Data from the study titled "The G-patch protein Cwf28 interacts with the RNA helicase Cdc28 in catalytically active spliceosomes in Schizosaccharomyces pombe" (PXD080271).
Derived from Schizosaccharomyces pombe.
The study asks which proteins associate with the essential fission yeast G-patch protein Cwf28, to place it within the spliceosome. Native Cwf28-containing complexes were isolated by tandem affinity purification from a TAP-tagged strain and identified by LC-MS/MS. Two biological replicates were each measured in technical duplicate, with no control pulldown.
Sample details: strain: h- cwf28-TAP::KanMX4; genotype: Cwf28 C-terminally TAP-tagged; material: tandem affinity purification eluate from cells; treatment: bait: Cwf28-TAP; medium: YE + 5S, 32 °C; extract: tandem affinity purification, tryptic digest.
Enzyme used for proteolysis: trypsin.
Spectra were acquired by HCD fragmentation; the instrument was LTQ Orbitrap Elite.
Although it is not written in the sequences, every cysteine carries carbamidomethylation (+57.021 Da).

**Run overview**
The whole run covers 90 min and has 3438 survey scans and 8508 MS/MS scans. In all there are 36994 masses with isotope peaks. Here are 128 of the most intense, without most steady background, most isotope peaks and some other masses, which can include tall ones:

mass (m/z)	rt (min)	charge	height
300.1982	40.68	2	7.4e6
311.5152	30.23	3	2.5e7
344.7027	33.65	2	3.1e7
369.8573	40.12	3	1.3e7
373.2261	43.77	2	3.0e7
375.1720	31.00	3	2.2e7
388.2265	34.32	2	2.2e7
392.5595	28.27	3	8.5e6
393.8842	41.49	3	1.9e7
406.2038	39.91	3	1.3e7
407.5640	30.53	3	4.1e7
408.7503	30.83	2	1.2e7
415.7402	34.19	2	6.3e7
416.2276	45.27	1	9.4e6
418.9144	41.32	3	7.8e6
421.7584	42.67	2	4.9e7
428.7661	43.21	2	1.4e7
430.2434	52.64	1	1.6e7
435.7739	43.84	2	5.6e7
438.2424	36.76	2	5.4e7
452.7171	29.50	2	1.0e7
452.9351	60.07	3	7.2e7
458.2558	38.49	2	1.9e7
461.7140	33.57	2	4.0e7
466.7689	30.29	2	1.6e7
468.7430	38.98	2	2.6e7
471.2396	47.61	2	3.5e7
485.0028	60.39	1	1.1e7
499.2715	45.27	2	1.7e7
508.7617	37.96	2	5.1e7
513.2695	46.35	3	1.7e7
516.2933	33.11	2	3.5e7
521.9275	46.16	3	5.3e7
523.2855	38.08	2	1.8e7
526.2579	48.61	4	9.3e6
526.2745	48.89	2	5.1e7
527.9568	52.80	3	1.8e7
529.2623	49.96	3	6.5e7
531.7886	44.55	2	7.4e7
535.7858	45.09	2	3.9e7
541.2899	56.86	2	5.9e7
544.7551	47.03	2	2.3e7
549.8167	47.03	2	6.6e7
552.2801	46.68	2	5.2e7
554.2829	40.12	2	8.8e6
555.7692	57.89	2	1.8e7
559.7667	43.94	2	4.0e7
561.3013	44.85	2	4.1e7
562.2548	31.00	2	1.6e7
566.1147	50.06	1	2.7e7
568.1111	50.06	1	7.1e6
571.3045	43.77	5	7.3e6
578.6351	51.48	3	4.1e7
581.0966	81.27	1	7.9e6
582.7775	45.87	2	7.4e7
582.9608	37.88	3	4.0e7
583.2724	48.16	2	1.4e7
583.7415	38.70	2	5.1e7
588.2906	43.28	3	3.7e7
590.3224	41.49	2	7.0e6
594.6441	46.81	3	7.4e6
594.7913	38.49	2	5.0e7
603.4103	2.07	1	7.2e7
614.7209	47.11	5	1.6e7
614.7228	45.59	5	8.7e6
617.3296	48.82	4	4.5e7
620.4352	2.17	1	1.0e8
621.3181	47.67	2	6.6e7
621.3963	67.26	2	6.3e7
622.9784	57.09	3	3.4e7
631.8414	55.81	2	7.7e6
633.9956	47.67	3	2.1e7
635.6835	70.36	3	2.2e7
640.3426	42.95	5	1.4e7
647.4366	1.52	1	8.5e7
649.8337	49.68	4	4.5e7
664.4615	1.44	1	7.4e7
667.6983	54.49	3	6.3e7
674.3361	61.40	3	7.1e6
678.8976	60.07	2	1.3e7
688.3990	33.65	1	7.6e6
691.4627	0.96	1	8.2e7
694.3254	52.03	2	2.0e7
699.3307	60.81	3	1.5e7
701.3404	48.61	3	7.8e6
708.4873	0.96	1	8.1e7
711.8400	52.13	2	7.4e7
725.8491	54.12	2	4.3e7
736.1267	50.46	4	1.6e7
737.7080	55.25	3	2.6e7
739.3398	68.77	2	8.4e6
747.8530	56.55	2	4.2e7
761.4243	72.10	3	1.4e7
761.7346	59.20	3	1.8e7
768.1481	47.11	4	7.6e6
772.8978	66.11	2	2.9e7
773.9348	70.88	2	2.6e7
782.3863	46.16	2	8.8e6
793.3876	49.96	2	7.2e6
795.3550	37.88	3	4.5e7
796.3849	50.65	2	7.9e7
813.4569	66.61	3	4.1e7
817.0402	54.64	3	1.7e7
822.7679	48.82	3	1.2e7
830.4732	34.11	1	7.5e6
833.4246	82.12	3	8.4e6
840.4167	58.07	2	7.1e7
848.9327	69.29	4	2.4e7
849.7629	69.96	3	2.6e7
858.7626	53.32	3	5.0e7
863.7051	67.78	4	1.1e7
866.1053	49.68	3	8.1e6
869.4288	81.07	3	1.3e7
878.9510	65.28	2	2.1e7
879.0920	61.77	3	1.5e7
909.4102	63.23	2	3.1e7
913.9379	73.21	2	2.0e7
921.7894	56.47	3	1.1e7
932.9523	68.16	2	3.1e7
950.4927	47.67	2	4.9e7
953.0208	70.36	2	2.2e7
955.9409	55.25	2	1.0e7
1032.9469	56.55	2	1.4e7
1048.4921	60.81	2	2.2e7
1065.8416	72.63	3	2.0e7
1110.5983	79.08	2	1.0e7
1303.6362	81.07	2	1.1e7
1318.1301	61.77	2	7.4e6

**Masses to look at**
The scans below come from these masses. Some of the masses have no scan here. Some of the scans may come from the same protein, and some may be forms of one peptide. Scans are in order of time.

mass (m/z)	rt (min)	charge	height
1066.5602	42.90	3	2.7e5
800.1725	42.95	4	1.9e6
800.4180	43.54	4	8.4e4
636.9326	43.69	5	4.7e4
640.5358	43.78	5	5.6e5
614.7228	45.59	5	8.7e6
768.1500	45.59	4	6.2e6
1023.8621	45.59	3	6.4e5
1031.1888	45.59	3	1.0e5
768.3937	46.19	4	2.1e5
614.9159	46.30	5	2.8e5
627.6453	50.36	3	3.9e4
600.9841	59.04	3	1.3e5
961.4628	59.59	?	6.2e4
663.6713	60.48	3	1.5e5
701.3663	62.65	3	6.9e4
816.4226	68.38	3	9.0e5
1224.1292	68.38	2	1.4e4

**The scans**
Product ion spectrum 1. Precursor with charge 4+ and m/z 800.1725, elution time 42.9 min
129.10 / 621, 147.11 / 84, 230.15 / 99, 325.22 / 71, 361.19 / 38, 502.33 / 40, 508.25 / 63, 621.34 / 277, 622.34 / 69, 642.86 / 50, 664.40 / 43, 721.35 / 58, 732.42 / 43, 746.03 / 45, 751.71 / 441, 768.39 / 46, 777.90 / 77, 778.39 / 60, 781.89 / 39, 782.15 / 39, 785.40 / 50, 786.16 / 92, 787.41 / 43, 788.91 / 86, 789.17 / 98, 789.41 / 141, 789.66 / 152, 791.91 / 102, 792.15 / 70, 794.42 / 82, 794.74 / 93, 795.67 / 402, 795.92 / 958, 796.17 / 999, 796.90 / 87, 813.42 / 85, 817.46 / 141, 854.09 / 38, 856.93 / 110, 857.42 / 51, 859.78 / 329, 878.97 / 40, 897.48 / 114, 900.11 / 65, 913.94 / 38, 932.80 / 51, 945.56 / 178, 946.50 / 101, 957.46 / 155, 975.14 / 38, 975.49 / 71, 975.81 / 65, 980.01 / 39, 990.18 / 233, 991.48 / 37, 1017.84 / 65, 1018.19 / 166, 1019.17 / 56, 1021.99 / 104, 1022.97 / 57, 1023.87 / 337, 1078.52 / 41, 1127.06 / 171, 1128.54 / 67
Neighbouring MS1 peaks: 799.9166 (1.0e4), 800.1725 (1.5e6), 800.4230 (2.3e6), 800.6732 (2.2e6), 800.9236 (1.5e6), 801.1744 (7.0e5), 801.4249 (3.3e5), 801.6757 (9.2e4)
Matches:
  KTMFLPVKPLESNSALNSQNEHTEVQKK: 0.99
Assignments:
796.17 → parent-NH3(4+)+i
795.92 → parent-NH3(4+)
129.10 → y1-H2O
751.71 → y20(3+)
795.67 → parent-H2O(4+)
1023.87 → y27(3+)
859.78 → y23(3+)
621.34 → b5
990.18 → y26(3+)
945.56 → b8
1127.06 → y20(2+)
957.46 → y17(2+)
817.46 → b7
897.48 → y24(3+)
856.93 → y15(2+)
1021.99 → y18(2+)
946.50 → y25(3+)
230.15 → b2
813.42 → y14(2+)
147.11 → y1
794.42 → y21(3+)
777.90 → y13(2+)
325.22 → PVK internal
1017.84 → b27(3+)
508.25 → b4
721.35 → y12(2+)
642.86 → b11(2+)
732.42 → y6
664.40 → PVKPLE internal
1078.52 → y19(2+)
502.33 → y4
361.19 → b3
913.94 → y16(2+)

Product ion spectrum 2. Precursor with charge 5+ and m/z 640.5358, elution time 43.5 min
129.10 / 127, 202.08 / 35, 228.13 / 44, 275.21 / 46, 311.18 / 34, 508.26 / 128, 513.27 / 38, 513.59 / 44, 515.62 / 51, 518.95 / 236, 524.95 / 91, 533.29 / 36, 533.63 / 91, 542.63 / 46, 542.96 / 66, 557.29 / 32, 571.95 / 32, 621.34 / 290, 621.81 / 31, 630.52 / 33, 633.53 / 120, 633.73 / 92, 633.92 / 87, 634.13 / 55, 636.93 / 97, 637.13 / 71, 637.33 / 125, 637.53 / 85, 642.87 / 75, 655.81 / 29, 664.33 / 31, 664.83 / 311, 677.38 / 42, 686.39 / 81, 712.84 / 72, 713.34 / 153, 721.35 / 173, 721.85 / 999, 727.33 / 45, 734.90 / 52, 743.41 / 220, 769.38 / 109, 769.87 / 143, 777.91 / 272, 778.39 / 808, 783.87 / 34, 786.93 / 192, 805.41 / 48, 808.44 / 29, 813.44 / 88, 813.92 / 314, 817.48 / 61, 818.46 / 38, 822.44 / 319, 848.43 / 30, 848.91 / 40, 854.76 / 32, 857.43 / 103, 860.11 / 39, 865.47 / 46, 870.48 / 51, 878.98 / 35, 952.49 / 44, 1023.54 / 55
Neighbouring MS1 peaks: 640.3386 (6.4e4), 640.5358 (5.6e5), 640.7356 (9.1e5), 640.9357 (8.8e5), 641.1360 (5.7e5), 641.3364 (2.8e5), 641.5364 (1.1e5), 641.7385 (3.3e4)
Matches:
  KTMFLPVKPLESNSALNSQNEHTEVQ[+0.9840]KK: 0.45
Assignments:
721.85 → y12(2+)
778.39 → y13(2+)
822.44 → b15(2+)
813.92 → y14(2+)
664.83 → y11(2+)
621.34 → b5
777.91 → b14-H2O(2+)
743.41 → b13(2+)
786.93 → b14(2+)
713.34 → y12-NH3(2+)
769.87 → y13-NH3(2+)
508.26 → b4
129.10 → y1-H2O
637.33 → parent-NH3(5+)+i
769.38 → y13-H2O(2+)
857.43 → y15(2+)
636.93 → parent-H2O(5+)
524.95 → b14(3+)
813.44 → b15-H2O(2+)
637.53 → parent-NH3(5+)+2i
686.39 → b12(2+)
642.87 → b11(2+)
712.84 → y12-H2O(2+)
637.13 → parent-NH3(5+)
817.48 → b7
734.90 → b13-NH3(2+)
870.48 → y7
805.41 → y14-NH3(2+)
275.21 → y2
228.13 → LN internal
677.38 → b12-H2O(2+)
848.91 → y15-NH3(2+)
860.11 → y23(3+)
202.08 → SN internal
878.98 → b16(2+)
311.18 → b5(2+)
571.95 → y15(3+)
557.29 → y9(2+)
848.43 → y15-H2O(2+)
655.81 → y11-H2O(2+)

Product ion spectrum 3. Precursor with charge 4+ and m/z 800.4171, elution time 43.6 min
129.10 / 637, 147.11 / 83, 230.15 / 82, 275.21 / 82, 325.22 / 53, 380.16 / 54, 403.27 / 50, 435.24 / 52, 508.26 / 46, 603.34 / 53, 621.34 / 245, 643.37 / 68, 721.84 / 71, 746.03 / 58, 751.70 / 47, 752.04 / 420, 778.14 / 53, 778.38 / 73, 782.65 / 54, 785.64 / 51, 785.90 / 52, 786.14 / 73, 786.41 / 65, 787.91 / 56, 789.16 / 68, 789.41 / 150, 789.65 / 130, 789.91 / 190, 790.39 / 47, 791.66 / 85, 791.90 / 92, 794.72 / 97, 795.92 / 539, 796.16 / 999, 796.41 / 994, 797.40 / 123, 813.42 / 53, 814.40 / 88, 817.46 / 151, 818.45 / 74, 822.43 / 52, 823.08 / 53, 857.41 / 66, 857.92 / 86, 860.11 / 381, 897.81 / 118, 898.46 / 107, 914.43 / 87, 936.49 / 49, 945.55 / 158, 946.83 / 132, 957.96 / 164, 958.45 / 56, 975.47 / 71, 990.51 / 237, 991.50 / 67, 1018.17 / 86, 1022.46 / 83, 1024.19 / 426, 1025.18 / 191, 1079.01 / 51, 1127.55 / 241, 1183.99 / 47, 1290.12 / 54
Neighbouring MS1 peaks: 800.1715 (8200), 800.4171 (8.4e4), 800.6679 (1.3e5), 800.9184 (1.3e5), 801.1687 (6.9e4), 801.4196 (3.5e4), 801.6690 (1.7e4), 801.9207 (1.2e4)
Compared with scan 1, the neutral mass is about 0.98 Da heavier. Recurring here: scan 1's b2, b4, b5, b7, b8 and y1. Shifted by that mass, divided by the ion's charge: that scan's b27(3+) to 1018.17, y12(2+) to 721.84, y13(2+) to 778.38, y15(2+) to 857.41, y16(2+) to 914.43.
Matches:
  KTMFLPVKPLESNSALN[+0.9840]SQNEHTEVQKK: 0.60
  KTMFLPVKPLESNSALNSQN[+0.9840]EHTEVQKK: 0.20
  KTMFLPVKPLESNSALNSQ[+0.9840]NEHTEVQKK: 0.15
Localization is not certain.
Assignments (top candidate):
796.16 → parent-NH3(4+)
796.41 → parent-NH3(4+)+i
129.10 → y1-H2O
795.92 → parent-H2O(4+)
1024.19 → y27(3+)
752.04 → y20(3+)
860.11 → y23(3+)
621.34 → b5
1127.55 → y20(2+)
990.51 → y26(3+)
957.96 → y17(2+)
945.55 → b8
817.46 → b7
946.83 → y25(3+)
897.81 → y24(3+)
794.72 → y21(3+)
914.43 → y16(2+)
857.92 → y15(2+)+i
1018.17 → b27(3+)
1022.46 → y18(2+)
147.11 → y1
230.15 → b2
275.21 → y2
778.38 → y13(2+)
975.47 → b26(3+)
721.84 → y12(2+)
857.41 → y15(2+)
380.16 → TMF internal
325.22 → PVK internal
813.42 → b15-H2O(2+)
603.34 → b5-H2O
823.08 → b22(3+)
822.43 → b15(2+)
435.24 → y7(2+)
1079.01 → y19(2+)
403.27 → y3
936.49 → b17(2+)
508.26 → b4

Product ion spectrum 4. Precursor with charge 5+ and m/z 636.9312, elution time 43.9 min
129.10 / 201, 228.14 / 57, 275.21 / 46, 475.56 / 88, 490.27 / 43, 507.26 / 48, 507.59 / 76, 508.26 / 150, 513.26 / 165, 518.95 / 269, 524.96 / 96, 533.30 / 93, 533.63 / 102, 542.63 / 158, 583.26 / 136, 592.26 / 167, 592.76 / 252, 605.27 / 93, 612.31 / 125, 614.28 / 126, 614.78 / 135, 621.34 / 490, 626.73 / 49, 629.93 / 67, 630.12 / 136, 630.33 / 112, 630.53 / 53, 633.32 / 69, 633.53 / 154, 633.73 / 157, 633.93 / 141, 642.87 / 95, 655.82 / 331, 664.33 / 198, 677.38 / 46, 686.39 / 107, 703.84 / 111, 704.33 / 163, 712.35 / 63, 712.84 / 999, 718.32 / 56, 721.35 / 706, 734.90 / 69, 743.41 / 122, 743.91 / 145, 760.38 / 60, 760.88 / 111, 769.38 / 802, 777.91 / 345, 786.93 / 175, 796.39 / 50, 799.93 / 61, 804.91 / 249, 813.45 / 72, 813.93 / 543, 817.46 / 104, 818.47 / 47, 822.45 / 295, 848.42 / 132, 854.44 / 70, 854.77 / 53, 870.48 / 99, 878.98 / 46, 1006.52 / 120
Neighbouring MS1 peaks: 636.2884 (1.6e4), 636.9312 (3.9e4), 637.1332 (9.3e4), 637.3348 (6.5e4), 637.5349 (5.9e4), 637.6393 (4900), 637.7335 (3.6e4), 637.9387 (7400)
Matches: no confident match

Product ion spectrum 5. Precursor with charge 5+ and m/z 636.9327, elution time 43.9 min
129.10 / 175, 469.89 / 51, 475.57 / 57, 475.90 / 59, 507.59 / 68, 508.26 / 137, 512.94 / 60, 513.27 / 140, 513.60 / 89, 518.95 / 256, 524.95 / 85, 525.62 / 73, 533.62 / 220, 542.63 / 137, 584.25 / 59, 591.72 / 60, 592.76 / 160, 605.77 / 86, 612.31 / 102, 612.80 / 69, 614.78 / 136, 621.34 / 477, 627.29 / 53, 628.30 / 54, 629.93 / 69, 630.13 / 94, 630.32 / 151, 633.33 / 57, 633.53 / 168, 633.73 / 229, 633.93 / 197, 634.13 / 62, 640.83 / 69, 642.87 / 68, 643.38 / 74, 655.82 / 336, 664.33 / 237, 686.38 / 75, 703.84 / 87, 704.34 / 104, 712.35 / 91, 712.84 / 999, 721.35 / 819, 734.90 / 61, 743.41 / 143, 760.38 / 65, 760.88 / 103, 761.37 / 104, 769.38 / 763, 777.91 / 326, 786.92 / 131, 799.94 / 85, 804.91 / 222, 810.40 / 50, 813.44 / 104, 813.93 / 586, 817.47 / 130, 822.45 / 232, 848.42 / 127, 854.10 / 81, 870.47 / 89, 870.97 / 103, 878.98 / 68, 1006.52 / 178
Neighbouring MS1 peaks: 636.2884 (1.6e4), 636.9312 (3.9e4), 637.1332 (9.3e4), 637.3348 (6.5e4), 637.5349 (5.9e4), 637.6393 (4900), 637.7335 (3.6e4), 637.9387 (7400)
Matches: unknown

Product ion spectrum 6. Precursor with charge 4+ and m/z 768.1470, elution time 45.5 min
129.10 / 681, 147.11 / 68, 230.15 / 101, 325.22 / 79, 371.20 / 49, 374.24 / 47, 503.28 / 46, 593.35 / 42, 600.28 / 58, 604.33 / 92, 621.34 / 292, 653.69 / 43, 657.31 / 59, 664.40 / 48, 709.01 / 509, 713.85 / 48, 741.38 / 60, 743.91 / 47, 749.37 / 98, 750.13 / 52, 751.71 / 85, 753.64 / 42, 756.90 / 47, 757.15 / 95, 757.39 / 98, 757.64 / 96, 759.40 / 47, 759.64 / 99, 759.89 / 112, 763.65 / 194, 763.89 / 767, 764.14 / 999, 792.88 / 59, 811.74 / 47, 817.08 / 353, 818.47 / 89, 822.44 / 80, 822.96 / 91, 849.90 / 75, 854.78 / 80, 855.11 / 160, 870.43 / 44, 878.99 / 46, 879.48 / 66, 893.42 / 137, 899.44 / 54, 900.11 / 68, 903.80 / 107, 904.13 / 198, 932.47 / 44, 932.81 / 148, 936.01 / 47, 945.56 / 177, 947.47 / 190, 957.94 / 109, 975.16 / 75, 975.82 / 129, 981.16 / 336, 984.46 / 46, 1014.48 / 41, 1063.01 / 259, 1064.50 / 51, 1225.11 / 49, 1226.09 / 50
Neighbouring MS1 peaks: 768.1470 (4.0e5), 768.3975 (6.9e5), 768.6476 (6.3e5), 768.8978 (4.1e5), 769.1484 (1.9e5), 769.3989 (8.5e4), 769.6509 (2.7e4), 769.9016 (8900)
Relative to scan 1, this peptide measures about 128.10 Da lighter. Shared peaks include that scan's b2, b5, b8 and y1. Moved by the same mass, divided by the ion's charge: that scan's y12(2+) to 657.31 (y11(2+) here), y13(2+) to 713.85 (y12(2+) here), y14(2+) to 749.37 (y13(2+) here), y15(2+) to 792.88 (y14(2+) here), y16(2+) to 849.90 (y15(2+) here).
Matches:
  KTMFLPVKPLESNSALNSQNEHTEVQK: 0.99
Assignments:
764.14 → parent-NH3(4+)+i
763.89 → parent-NH3(4+)
129.10 → y1-H2O
709.01 → y19(3+)
817.08 → y22(3+)
981.16 → y26(3+)
621.34 → b5
1063.01 → y19(2+)
904.13 → y24(3+)+i
763.65 → parent-H2O(4+)
947.47 → y25(3+)
945.56 → b8
855.11 → y23(3+)+i
893.42 → y16(2+)
957.94 → y17(2+)
903.80 → y24(3+)
230.15 → b2
749.37 → y13(2+)
604.33 → y5
751.71 → y20(3+)
854.78 → y23(3+)
822.44 → b15(2+)
325.22 → PVK internal
975.16 → b26(3+)
849.90 → y15(2+)
147.11 → y1
741.38 → y6
657.31 → y11(2+)
792.88 → y14(2+)
600.28 → y10(2+)
899.44 → b24(3+)
1225.11 → y22(2+)
371.20 → y6(2+)
713.85 → y12(2+)
664.40 → PVKPLE internal
374.24 → y3
936.01 → b17(2+)
878.99 → b16(2+)
503.28 → y4
984.46 → y8
932.47 → b25(3+)
870.43 → y7
593.35 → a5
1014.48 → y18(2+)

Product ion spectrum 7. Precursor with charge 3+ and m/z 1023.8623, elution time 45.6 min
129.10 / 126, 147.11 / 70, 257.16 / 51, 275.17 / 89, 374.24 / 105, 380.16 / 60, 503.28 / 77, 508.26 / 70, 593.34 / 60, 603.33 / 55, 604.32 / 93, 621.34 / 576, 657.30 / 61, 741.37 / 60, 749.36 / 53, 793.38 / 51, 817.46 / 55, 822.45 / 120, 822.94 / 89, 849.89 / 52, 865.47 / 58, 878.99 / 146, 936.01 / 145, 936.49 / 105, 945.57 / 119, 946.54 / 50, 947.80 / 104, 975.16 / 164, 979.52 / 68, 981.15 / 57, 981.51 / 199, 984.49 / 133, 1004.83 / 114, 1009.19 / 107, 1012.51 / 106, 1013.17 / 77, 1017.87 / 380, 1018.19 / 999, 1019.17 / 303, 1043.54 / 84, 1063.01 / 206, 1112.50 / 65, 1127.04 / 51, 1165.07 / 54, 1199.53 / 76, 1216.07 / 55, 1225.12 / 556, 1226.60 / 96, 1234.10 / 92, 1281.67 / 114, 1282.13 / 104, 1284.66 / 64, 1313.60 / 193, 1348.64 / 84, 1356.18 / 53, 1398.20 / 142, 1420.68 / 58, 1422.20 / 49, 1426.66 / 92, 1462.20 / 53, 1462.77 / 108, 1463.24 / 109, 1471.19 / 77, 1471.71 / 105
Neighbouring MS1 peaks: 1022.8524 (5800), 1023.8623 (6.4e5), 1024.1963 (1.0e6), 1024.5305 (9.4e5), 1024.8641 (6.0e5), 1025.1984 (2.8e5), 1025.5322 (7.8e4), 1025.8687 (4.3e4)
Same neutral mass as scan 6, in a different charge state and at about the same time. Recurring here: scan 6's y4, y5, y6, y11(2+), y13(2+), y15(2+), y19(2+) and y22(2+).
Matches:
  KTMFLPVKPLESNSALNSQNEHTEVQK: 0.99
Assignments:
1018.19 → parent-NH3(3+)
621.34 → b5
1225.12 → y22(2+)
1017.87 → parent-H2O(3+)
1063.01 → y19(2+)
1313.60 → y11
878.99 → b16(2+)
936.01 → b17(2+)
1398.20 → b25(2+)
984.49 → y8
129.10 → y1-H2O
822.45 → b15(2+)
945.57 → b8
1281.67 → y23(2+)
374.24 → y3
604.32 → y5
1426.66 → y12
275.17 → y2
1043.54 → b19(2+)
1348.64 → b24(2+)
503.28 → y4
508.26 → b4
147.11 → y1
979.52 → b18(2+)
657.30 → y11(2+)
741.37 → y6
380.16 → TMF internal
593.34 → a5
1420.68 → y25(2+)
603.33 → b5-H2O
817.46 → b7
1165.07 → b21(2+)
749.36 → y13(2+)
849.89 → y15(2+)
257.16 → y2-H2O
1127.04 → y20(2+)

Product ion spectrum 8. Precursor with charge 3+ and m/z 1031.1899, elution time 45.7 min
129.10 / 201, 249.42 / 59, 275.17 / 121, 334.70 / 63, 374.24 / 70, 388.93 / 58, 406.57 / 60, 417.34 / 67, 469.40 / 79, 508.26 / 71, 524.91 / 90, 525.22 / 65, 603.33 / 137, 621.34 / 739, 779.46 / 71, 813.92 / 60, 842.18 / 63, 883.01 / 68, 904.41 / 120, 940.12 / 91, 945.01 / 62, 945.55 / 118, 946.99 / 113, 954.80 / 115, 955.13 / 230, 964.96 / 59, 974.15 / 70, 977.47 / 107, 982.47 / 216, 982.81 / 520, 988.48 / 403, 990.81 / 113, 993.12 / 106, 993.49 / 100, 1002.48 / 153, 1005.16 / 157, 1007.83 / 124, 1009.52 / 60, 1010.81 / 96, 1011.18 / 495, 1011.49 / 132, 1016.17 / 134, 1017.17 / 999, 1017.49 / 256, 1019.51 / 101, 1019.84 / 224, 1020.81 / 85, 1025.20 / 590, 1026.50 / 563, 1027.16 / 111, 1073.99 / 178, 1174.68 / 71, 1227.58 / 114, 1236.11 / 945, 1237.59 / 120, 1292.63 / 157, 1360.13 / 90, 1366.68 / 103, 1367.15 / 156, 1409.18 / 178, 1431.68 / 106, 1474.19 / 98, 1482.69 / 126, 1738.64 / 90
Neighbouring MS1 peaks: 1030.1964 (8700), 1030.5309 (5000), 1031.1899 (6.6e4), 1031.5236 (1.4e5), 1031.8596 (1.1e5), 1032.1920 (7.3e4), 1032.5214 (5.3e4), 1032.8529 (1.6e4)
Matches:
  KTMFLPVKPLESNSALNSQNEHTEVQK with a sodium ion in place of a proton (+21.982 Da); the site is not settled: 0.40
Assignments:
1236.11 → y22(2+)
621.34 → b5
1025.20 → parent-H2O(3+)
988.48 → y26(3+)
955.13 → y25(3+)+i
129.10 → y1-H2O
1409.18 → b25(2+)
1073.99 → y19(2+)
1292.63 → y23(2+)
603.33 → b5-H2O
275.17 → y2
904.41 → y16(2+)
945.55 → b8
954.80 → y25(3+)
1227.58 → y22-NH3(2+)
1431.68 → y25(2+)
508.26 → b4
374.24 → y3
813.92 → b15-NH3(2+)

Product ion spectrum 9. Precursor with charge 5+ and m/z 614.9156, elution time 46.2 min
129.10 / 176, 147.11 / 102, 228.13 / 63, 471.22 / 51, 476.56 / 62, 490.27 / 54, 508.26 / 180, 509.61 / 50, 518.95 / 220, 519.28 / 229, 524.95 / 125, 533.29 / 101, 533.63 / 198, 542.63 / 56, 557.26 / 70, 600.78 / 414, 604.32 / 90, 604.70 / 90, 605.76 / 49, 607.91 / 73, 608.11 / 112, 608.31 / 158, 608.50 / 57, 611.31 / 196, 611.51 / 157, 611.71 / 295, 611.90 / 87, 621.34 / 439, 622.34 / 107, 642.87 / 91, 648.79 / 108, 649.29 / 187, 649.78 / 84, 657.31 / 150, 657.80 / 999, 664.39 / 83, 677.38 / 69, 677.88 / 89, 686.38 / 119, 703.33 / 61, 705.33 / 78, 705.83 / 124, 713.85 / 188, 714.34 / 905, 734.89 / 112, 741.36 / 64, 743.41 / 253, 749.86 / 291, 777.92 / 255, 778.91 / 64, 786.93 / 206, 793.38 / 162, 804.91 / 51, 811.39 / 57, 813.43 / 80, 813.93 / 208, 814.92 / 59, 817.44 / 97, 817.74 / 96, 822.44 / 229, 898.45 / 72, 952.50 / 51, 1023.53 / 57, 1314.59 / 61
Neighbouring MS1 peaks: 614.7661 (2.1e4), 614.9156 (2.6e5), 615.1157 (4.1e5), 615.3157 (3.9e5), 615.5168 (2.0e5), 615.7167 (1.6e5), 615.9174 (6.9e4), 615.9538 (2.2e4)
Matches:
  KTMFLPVKPLESNSALNSQNEHTEVQ[+0.9840]K: 0.30
  KTMFLPVKPLESNSALNSQ[+0.9840]NEHTEVQK: 0.25
  KTMFLPVKPLESNSALNSQN[+0.9840]EHTEVQK: 0.25
Localization is not certain.
Assignments (top candidate):
657.80 → y11(2+)
714.34 → y12(2+)
621.34 → b5
600.78 → y10(2+)
611.71 → parent-NH3(5+)+i
749.86 → y13(2+)
777.92 → b14-H2O(2+)
743.41 → b13(2+)
822.44 → b15(2+)
813.93 → b15-NH3(2+)
786.93 → b14(2+)
611.31 → parent-H2O(5+)
649.29 → y11-NH3(2+)
508.26 → b4
129.10 → y1-H2O
793.38 → y14(2+)
611.51 → parent-NH3(5+)
524.95 → b14(3+)
705.83 → y12-NH3(2+)
686.38 → b12(2+)
734.89 → b13-NH3(2+)
648.79 → y11-H2O(2+)
147.11 → y1
642.87 → b11(2+)
604.32 → b5-NH3
677.88 → b12-NH3(2+)
813.43 → b15-H2O(2+)
705.33 → y12-H2O(2+)
557.26 → y9(2+)
677.38 → b12-H2O(2+)
228.13 → LN internal
476.56 → y12(3+)
1314.59 → y11

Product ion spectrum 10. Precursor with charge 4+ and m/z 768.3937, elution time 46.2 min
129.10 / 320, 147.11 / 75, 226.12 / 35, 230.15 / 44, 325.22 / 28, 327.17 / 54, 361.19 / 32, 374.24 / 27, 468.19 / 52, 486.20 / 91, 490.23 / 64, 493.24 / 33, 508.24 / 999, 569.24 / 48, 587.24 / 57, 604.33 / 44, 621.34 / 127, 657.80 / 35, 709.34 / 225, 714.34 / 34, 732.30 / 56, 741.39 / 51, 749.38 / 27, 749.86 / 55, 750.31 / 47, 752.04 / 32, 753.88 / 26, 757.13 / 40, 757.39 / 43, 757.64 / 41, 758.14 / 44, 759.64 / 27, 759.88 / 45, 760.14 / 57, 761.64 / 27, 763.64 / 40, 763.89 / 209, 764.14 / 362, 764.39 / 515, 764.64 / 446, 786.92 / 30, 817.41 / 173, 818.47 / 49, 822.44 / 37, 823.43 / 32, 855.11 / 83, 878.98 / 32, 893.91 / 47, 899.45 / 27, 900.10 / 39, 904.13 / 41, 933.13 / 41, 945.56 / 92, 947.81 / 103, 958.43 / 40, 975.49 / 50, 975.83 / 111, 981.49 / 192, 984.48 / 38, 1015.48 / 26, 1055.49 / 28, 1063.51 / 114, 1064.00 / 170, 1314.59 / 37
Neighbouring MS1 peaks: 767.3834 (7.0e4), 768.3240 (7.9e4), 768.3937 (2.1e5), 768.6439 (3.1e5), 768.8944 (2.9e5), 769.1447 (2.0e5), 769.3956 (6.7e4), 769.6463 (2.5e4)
Against scan 7, this peptide measures about 0.98 Da heavier. The peaks in common include scan 7's b8, b15(2+), b16(2+), y1, y3, y5, y6 and y8. Shifted by that mass, divided by the ion's charge: scan 7's y11 to 1314.59, y11(2+) to 657.80, y13(2+) to 749.86, y19(2+) to 1063.51.
Matches:
  KTMFLPVKPLESNSALNSQ[+0.9840]NEHTEVQK: 0.50
  KTMFLPVKPLESNSALN[+0.9840]SQNEHTEVQK: 0.40
  KTMFLPVKPLESNSALNSQN[+0.9840]EHTEVQK: 0.05
Localization is not certain.
Assignments (top candidate):
764.39 → parent-NH3(4+)+i
764.64 → parent-NH3(4+)+2i
764.14 → parent-NH3(4+)
129.10 → y1-H2O
709.34 → y19(3+)
763.89 → parent-H2O(4+)
981.49 → y26(3+)
817.41 → y22(3+)
1064.00 → y19(2+)+i
621.34 → b5
1063.51 → y19(2+)
975.83 → b26(3+)+i
947.81 → y25(3+)
945.56 → b8
855.11 → y23(3+)
147.11 → y1
749.86 → y13(2+)
741.39 → y6
975.49 → b26(3+)
893.91 → y16(2+)
604.33 → y5
230.15 → b2
904.13 → y24(3+)
958.43 → y17(2+)
984.48 → y8
822.44 → b15(2+)
1314.59 → y11
657.80 → y11(2+)
714.34 → y12(2+)
493.24 → TMFL internal
878.98 → b16(2+)
752.04 → y20(3+)
361.19 → b3
786.92 → b14(2+)
325.22 → PVK internal
374.24 → y3

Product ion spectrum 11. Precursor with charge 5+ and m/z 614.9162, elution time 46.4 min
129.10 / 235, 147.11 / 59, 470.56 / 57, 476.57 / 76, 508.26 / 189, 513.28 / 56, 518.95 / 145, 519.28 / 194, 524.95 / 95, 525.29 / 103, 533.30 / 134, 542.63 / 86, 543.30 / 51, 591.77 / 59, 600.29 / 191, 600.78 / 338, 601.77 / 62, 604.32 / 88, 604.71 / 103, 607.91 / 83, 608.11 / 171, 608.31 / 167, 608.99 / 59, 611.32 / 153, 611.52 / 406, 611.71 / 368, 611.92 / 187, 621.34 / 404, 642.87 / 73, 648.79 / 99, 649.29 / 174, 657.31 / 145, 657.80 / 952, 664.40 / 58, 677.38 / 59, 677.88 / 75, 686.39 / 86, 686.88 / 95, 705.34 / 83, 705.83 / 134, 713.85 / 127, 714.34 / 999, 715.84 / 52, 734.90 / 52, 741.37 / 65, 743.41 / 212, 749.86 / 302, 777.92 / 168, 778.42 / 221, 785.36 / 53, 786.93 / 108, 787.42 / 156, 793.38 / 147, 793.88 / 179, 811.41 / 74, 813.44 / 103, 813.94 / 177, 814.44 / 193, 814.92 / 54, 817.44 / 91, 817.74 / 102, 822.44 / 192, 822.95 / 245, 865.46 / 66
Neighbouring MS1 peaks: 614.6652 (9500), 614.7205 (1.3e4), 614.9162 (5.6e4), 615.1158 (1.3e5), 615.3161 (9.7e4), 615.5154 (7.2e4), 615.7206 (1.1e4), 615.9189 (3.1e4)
Matches:
  KTMFLPVKPLESNSALN[+0.9840]SQNEHTEVQK: 0.45
  KTMFLPVKPLESNSALNSQN[+0.9840]EHTEVQK: 0.15
  KTMFLPVKPLESNSALNSQ[+0.9840]NEHTEVQK: 0.15
  KTMFLPVKPLESNSALNSQNEHTEVQ[+0.9840]K: 0.10
Localization is not certain.
Assignments (top candidate):
714.34 → y12(2+)
657.80 → y11(2+)
611.52 → parent-NH3(5+)
621.34 → b5
611.71 → parent-NH3(5+)+i
749.86 → y13(2+)
822.95 → b15(2+)+i
129.10 → y1-H2O
778.42 → b14-NH3(2+)
743.41 → b13(2+)
814.44 → b15-NH3(2+)+i
822.44 → b15(2+)
600.29 → y10(2+)
508.26 → b4
611.92 → parent-NH3(5+)+2i
793.88 → y14(2+)+i
813.94 → b15-NH3(2+)
649.29 → y11-NH3(2+)
777.92 → b14-H2O(2+)
787.42 → b14(2+)+i
611.32 → parent-H2O(5+)
793.38 → y14(2+)
705.83 → y12-NH3(2+)
786.93 → b14(2+)
525.29 → b14(3+)+i
813.44 → b15-H2O(2+)
648.79 → y11-H2O(2+)
524.95 → b14(3+)
686.88 → b12(2+)+i
604.32 → y5
686.39 → b12(2+)
705.34 → y12-H2O(2+)
476.57 → y12(3+)
677.88 → b12-NH3(2+)
642.87 → b11(2+)
147.11 → y1
677.38 → b12-H2O(2+)
591.77 → y10-NH3(2+)
664.40 → PVKPLE internal
734.90 → b13-NH3(2+)

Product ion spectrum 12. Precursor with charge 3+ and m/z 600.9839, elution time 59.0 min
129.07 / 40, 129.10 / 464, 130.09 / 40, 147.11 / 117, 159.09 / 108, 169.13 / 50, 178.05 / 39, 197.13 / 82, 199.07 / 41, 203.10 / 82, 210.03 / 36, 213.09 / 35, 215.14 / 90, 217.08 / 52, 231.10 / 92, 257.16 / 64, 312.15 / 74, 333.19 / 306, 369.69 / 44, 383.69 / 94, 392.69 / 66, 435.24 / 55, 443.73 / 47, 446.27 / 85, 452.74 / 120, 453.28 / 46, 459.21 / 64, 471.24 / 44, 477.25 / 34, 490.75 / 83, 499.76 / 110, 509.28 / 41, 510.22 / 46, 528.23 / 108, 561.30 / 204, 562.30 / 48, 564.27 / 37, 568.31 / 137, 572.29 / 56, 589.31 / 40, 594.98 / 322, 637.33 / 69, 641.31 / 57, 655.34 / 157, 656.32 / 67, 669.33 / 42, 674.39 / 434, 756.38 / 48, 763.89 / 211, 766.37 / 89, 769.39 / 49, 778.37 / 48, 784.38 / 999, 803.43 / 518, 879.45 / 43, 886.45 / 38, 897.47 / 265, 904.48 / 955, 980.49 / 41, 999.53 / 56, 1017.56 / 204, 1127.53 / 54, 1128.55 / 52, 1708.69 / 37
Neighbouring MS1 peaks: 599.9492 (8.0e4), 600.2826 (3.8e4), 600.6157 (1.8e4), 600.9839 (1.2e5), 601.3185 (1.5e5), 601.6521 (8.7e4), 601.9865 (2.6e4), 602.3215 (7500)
Matches:
  GAKPVDSELTELDIWK: 0.99
Assignments:
784.38 → b8
904.48 → y7
803.43 → y6
129.10 → y1-H2O
674.39 → y5
594.98 → parent-H2O(3+)
333.19 → y2
897.47 → b9
763.89 → y13-H2O(2+)
1017.56 → y8
561.30 → y4
655.34 → b7
568.31 → b6
452.74 → y7(2+)
147.11 → y1
499.76 → b10(2+)
159.09 → immonium W
528.23 → PVDSE internal
383.69 → b8-H2O(2+)
231.10 → TE internal
215.14 → LT internal
766.37 → b8-H2O
446.27 → y3
490.75 → b10-H2O(2+)
197.13 → PV internal
203.10 → TE-CO internal
312.15 → PVD internal
637.33 → b7-H2O
392.69 → b8(2+)
257.16 → b3
459.21 → TELD internal
641.31 → PVDSEL internal
217.08 → SE internal
169.13 → PV-CO internal
756.38 → a8
443.73 → y7-H2O(2+)
453.28 → b5
471.24 → ELDI internal
669.33 → b13-H2O(2+)
980.49 → b10-H2O
199.07 → SE-H2O internal
129.07 → b2
130.09 → y1-NH3
213.09 → TE-H2O internal

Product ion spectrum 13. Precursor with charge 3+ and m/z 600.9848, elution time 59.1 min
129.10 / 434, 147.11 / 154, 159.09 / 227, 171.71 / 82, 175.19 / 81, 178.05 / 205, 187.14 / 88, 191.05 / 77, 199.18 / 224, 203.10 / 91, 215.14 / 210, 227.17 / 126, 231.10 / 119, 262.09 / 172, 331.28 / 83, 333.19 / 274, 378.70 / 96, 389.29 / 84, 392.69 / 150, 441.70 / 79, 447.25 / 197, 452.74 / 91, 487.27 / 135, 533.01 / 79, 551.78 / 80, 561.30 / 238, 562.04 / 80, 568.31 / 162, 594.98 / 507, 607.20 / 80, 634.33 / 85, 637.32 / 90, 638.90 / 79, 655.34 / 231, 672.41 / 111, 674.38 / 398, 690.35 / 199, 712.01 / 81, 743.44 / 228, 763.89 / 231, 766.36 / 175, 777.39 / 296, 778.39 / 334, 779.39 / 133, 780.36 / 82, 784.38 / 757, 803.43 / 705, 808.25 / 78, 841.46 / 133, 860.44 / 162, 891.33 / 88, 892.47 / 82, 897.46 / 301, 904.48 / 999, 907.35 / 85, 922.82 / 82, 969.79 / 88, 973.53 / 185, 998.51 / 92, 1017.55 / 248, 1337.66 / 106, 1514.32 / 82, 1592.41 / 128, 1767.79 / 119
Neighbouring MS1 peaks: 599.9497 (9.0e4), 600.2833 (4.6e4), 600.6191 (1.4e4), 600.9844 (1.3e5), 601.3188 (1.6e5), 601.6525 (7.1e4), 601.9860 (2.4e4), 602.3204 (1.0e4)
Same precursor as scan 12 and at about the same time. Shared peaks include that scan's y1, y2, y4, y5, y6, y7, y7(2+) and y8.
Matches:
  GAKPVDSELTELDIWK: 0.99
Assignments:
904.48 → y7
784.38 → b8
803.43 → y6
594.98 → parent-H2O(3+)
129.10 → y1-H2O
674.38 → y5
897.46 → b9
333.19 → y2
1017.55 → y8
561.30 → y4
763.89 → y13-H2O(2+)
655.34 → b7
159.09 → immonium W
215.14 → LT internal
766.36 → b8-H2O
568.31 → b6
147.11 → y1
392.69 → b8(2+)
231.10 → TE internal
1337.66 → b13-H2O
998.51 → b10
203.10 → TE-CO internal
452.74 → y7(2+)
637.32 → b7-H2O
187.14 → LT-CO internal

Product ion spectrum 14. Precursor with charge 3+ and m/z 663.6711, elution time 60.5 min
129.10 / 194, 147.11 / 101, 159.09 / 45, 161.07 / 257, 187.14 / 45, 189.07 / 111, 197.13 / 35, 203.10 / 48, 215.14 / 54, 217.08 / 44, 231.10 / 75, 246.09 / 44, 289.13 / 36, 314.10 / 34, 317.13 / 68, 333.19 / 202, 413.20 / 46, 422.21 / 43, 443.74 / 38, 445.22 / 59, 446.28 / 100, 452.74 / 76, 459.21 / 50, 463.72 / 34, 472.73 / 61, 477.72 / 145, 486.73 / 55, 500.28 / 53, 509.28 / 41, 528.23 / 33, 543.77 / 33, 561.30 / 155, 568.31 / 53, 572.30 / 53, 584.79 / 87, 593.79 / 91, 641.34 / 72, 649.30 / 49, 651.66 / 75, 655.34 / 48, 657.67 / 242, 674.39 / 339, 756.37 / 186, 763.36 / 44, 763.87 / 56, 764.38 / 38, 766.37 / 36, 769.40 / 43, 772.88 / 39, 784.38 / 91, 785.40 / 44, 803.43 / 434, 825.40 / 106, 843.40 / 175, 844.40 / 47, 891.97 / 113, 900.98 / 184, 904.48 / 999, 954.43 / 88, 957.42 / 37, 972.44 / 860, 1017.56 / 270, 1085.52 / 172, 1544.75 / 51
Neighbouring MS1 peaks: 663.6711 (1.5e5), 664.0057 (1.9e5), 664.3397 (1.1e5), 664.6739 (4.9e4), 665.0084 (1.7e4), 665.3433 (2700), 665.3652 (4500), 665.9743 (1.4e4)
Relative to scan 13, this peptide measures about 188.06 Da heavier. Recurring here: that scan's y1, y2, y4, y5, y6, y7, y7(2+) and y8. Shifted by that mass, divided by the ion's charge: scan 13's b6 to 756.37 (b8 here), b7 to 843.40 (b9 here), b8 to 972.44 (b10 here), b8(2+) to 486.73 (b10(2+) here), b9 to 1085.52 (b11 here).
Matches:
  GMGAKPVDSELTELDIWK: 0.99
Assignments:
904.48 → y7
972.44 → b10
803.43 → y6
674.39 → y5
1017.56 → y8
161.07 → a2
657.67 → parent-H2O(3+)
333.19 → y2
129.10 → y1-H2O
756.37 → b8
900.98 → y16(2+)
843.40 → b9
1085.52 → b11
561.30 → y4
477.72 → b10-H2O(2+)
891.97 → y16-H2O(2+)
189.07 → b2
825.40 → b9-H2O
147.11 → y1
446.28 → y3
593.79 → b12(2+)
954.43 → b10-H2O
584.79 → b12-H2O(2+)
452.74 → y7(2+)
231.10 → TE internal
641.34 → b7
317.13 → b4
445.22 → b5
486.73 → b10(2+)
215.14 → LT internal
500.28 → y8-H2O(2+)
459.21 → TELD internal
649.30 → b13-H2O(2+)
203.10 → TE-CO internal
413.20 → b9-H2O(2+)
159.09 → immonium W
187.14 → LT-CO internal
763.36 → b15-H2O(2+)
217.08 → SE internal
246.09 → b3
422.21 → b9(2+)
509.28 → y8(2+)
443.74 → y7-H2O(2+)
764.38 → y13-NH3(2+)
289.13 → a4
197.13 → PV internal
528.23 → PVDSE internal

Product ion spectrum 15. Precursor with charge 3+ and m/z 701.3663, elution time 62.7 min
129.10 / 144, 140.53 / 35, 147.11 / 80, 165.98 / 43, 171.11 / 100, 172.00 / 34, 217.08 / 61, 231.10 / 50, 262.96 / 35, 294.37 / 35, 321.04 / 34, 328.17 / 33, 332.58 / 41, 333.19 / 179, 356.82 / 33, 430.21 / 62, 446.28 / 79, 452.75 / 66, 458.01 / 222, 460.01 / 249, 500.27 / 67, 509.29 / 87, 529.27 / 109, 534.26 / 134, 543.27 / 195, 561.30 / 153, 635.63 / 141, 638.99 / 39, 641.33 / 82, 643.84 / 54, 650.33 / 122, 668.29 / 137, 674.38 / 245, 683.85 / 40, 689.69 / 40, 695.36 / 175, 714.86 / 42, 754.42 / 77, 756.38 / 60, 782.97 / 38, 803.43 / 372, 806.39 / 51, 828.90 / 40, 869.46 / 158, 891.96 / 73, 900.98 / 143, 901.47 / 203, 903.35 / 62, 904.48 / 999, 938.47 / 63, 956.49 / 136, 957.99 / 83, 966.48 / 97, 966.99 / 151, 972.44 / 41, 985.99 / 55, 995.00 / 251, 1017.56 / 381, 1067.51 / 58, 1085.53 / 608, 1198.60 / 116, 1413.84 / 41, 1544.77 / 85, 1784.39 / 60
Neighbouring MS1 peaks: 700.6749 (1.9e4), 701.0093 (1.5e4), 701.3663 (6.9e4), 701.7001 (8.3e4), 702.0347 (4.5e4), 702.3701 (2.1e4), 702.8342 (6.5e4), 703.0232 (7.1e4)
Compared with scan 14, the neutral mass is about 113.09 Da heavier. Shared peaks include that scan's y4, y5, y6, y7, y7(2+), y8, y8(2+) and y16(2+). Moved by the same mass: scan 14's b4 to 430.21 (b5 here), b7 to 754.42 (b8 here), b8 to 869.46 (b9 here), b9 to 956.49 (b10 here), b10 to 1085.53 (b11 here).
Matches:
  LGMGAKPVDSELTELDIWK: 0.99
Assignments:
904.48 → y7
1085.53 → b11
1017.56 → y8
803.43 → y6
995.00 → y18(2+)
674.38 → y5
543.27 → b11(2+)
333.19 → y2
695.36 → parent-H2O(3+)
869.46 → b9
561.30 → y4
966.99 → y17(2+)+i
129.10 → y1-H2O
900.98 → y16(2+)
956.49 → b10
534.26 → b11-H2O(2+)
650.33 → b13(2+)
1198.60 → b12
171.11 → b2
966.48 → y17(2+)
509.29 → y8(2+)
1544.77 → y13
957.99 → y17-NH3(2+)
641.33 → b13-H2O(2+)
147.11 → y1
446.28 → y3
754.42 → b8
891.96 → y16-H2O(2+)
500.27 → y8-H2O(2+)
452.75 → y7(2+)
938.47 → b10-H2O
430.21 → b5
217.08 → SE internal
1067.51 → b11-H2O
985.99 → y18-H2O(2+)
231.10 → TE internal
714.86 → b14(2+)
828.90 → b16(2+)

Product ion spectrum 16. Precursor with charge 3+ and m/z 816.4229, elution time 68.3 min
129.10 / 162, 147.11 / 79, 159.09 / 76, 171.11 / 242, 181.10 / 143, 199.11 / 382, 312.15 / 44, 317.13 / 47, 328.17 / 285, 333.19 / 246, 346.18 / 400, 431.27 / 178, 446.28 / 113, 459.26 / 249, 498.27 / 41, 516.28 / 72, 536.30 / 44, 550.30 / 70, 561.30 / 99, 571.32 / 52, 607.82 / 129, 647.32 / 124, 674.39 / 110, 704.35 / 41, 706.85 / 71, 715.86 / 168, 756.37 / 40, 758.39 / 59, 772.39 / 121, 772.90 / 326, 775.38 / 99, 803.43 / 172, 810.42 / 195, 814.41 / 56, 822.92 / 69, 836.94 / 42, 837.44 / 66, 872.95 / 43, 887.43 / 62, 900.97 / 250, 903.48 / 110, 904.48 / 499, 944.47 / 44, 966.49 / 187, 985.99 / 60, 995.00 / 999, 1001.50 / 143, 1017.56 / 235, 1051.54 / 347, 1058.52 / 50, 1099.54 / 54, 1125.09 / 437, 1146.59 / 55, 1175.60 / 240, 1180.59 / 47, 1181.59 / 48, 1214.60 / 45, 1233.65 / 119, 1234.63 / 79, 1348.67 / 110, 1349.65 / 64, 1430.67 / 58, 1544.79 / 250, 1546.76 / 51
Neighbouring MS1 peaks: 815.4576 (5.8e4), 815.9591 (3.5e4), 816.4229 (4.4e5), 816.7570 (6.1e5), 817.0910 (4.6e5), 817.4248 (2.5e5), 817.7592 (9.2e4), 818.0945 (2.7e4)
Against scan 15, this peptide measures about 345.17 Da heavier. Shared peaks include that scan's y5, y6, y7, y8, y13, y16(2+), y17(2+) and y18(2+). Shifted by that mass, divided by the ion's charge: scan 15's b2 to 516.28 (b5 here), b5 to 775.38 (b8 here), b11(2+) to 715.86 (b14(2+) here), b13(2+) to 822.92 (b16(2+) here), b14(2+) to 887.43 (b17(2+) here).
Matches:
  PTFLGMGAKPVDSELTELDIWK: 0.99
Assignments:
995.00 → y18(2+)
904.48 → y7
1125.09 → y20(2+)
346.18 → b3
199.11 → b2
1051.54 → y19(2+)
772.90 → y13(2+)
328.17 → b3-H2O
900.97 → y16(2+)
1544.79 → y13
459.26 → b4
333.19 → y2
171.11 → a2
1175.60 → y21(2+)
1017.56 → y8
810.42 → parent-H2O(3+)
966.49 → y17(2+)
431.27 → a4
803.43 → y6
715.86 → b14(2+)
129.10 → y1-H2O
181.10 → b2-H2O
1001.50 → b19(2+)
607.82 → b12(2+)
647.32 → b6
772.39 → b15(2+)
1233.65 → y10
446.28 → y3
674.39 → y5
1348.67 → y11
903.48 → b9
561.30 → y4
775.38 → b8
147.11 → y1
159.09 → immonium W
516.28 → b5
706.85 → b14-H2O(2+)
550.30 → b11(2+)
822.92 → b16(2+)
837.44 → y14(2+)+i
887.43 → b17(2+)
985.99 → y18-H2O(2+)
814.41 → b16-NH3(2+)
1146.59 → y9
317.13 → GMGA internal
312.15 → PVD internal
836.94 → y14(2+)
498.27 → b5-H2O
704.35 → b7

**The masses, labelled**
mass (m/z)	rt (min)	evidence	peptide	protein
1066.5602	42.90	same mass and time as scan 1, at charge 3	KTMFLPVKPLESNSALNSQNEHTEVQKK	cwf28
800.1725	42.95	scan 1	KTMFLPVKPLESNSALNSQNEHTEVQKK	cwf28
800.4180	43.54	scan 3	KTMFLPVKPLESNSALN[+0.9840]SQNEHTEVQKK (site uncertain)	cwf28
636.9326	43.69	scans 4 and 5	unknown	-
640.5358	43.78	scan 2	KTMFLPVKPLESNSALNSQNEHTEVQ[+0.9840]KK (only a guess)	cwf28, if the peptide is right
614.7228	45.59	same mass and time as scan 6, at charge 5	KTMFLPVKPLESNSALNSQNEHTEVQK	cwf28
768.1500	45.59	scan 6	KTMFLPVKPLESNSALNSQNEHTEVQK	cwf28
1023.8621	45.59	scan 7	KTMFLPVKPLESNSALNSQNEHTEVQK	cwf28
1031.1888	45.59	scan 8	KTMFLPVKPLESNSALNSQNEHTEVQK plus a sodium ion in place of a proton (+21.982 Da), site not determined (only a guess)	cwf28, if the peptide is right
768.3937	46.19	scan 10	KTMFLPVKPLESNSALNSQ[+0.9840]NEHTEVQK (site uncertain)	cwf28
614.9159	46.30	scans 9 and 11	KTMFLPVKPLESNSALN[+0.9840]SQNEHTEVQK (site uncertain)	cwf28
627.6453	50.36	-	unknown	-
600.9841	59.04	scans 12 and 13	GAKPVDSELTELDIWK	cwf28
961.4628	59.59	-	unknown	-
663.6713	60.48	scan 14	GMGAKPVDSELTELDIWK	cwf28
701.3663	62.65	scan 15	LGMGAKPVDSELTELDIWK	cwf28
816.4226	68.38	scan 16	PTFLGMGAKPVDSELTELDIWK	cwf28
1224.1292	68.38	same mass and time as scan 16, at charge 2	PTFLGMGAKPVDSELTELDIWK	cwf28

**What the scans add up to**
- Scans 1, 3, 6, 7, 9, 10, 11, 12, 13, 14, 15 and 16: 6 peptides of Pre-mRNA-splicing factor cwf28 (cwf28, O43031). These scans cover residues 222-243 and 247-274 of its 381 residues. Scans 2 and 8 may belong here too.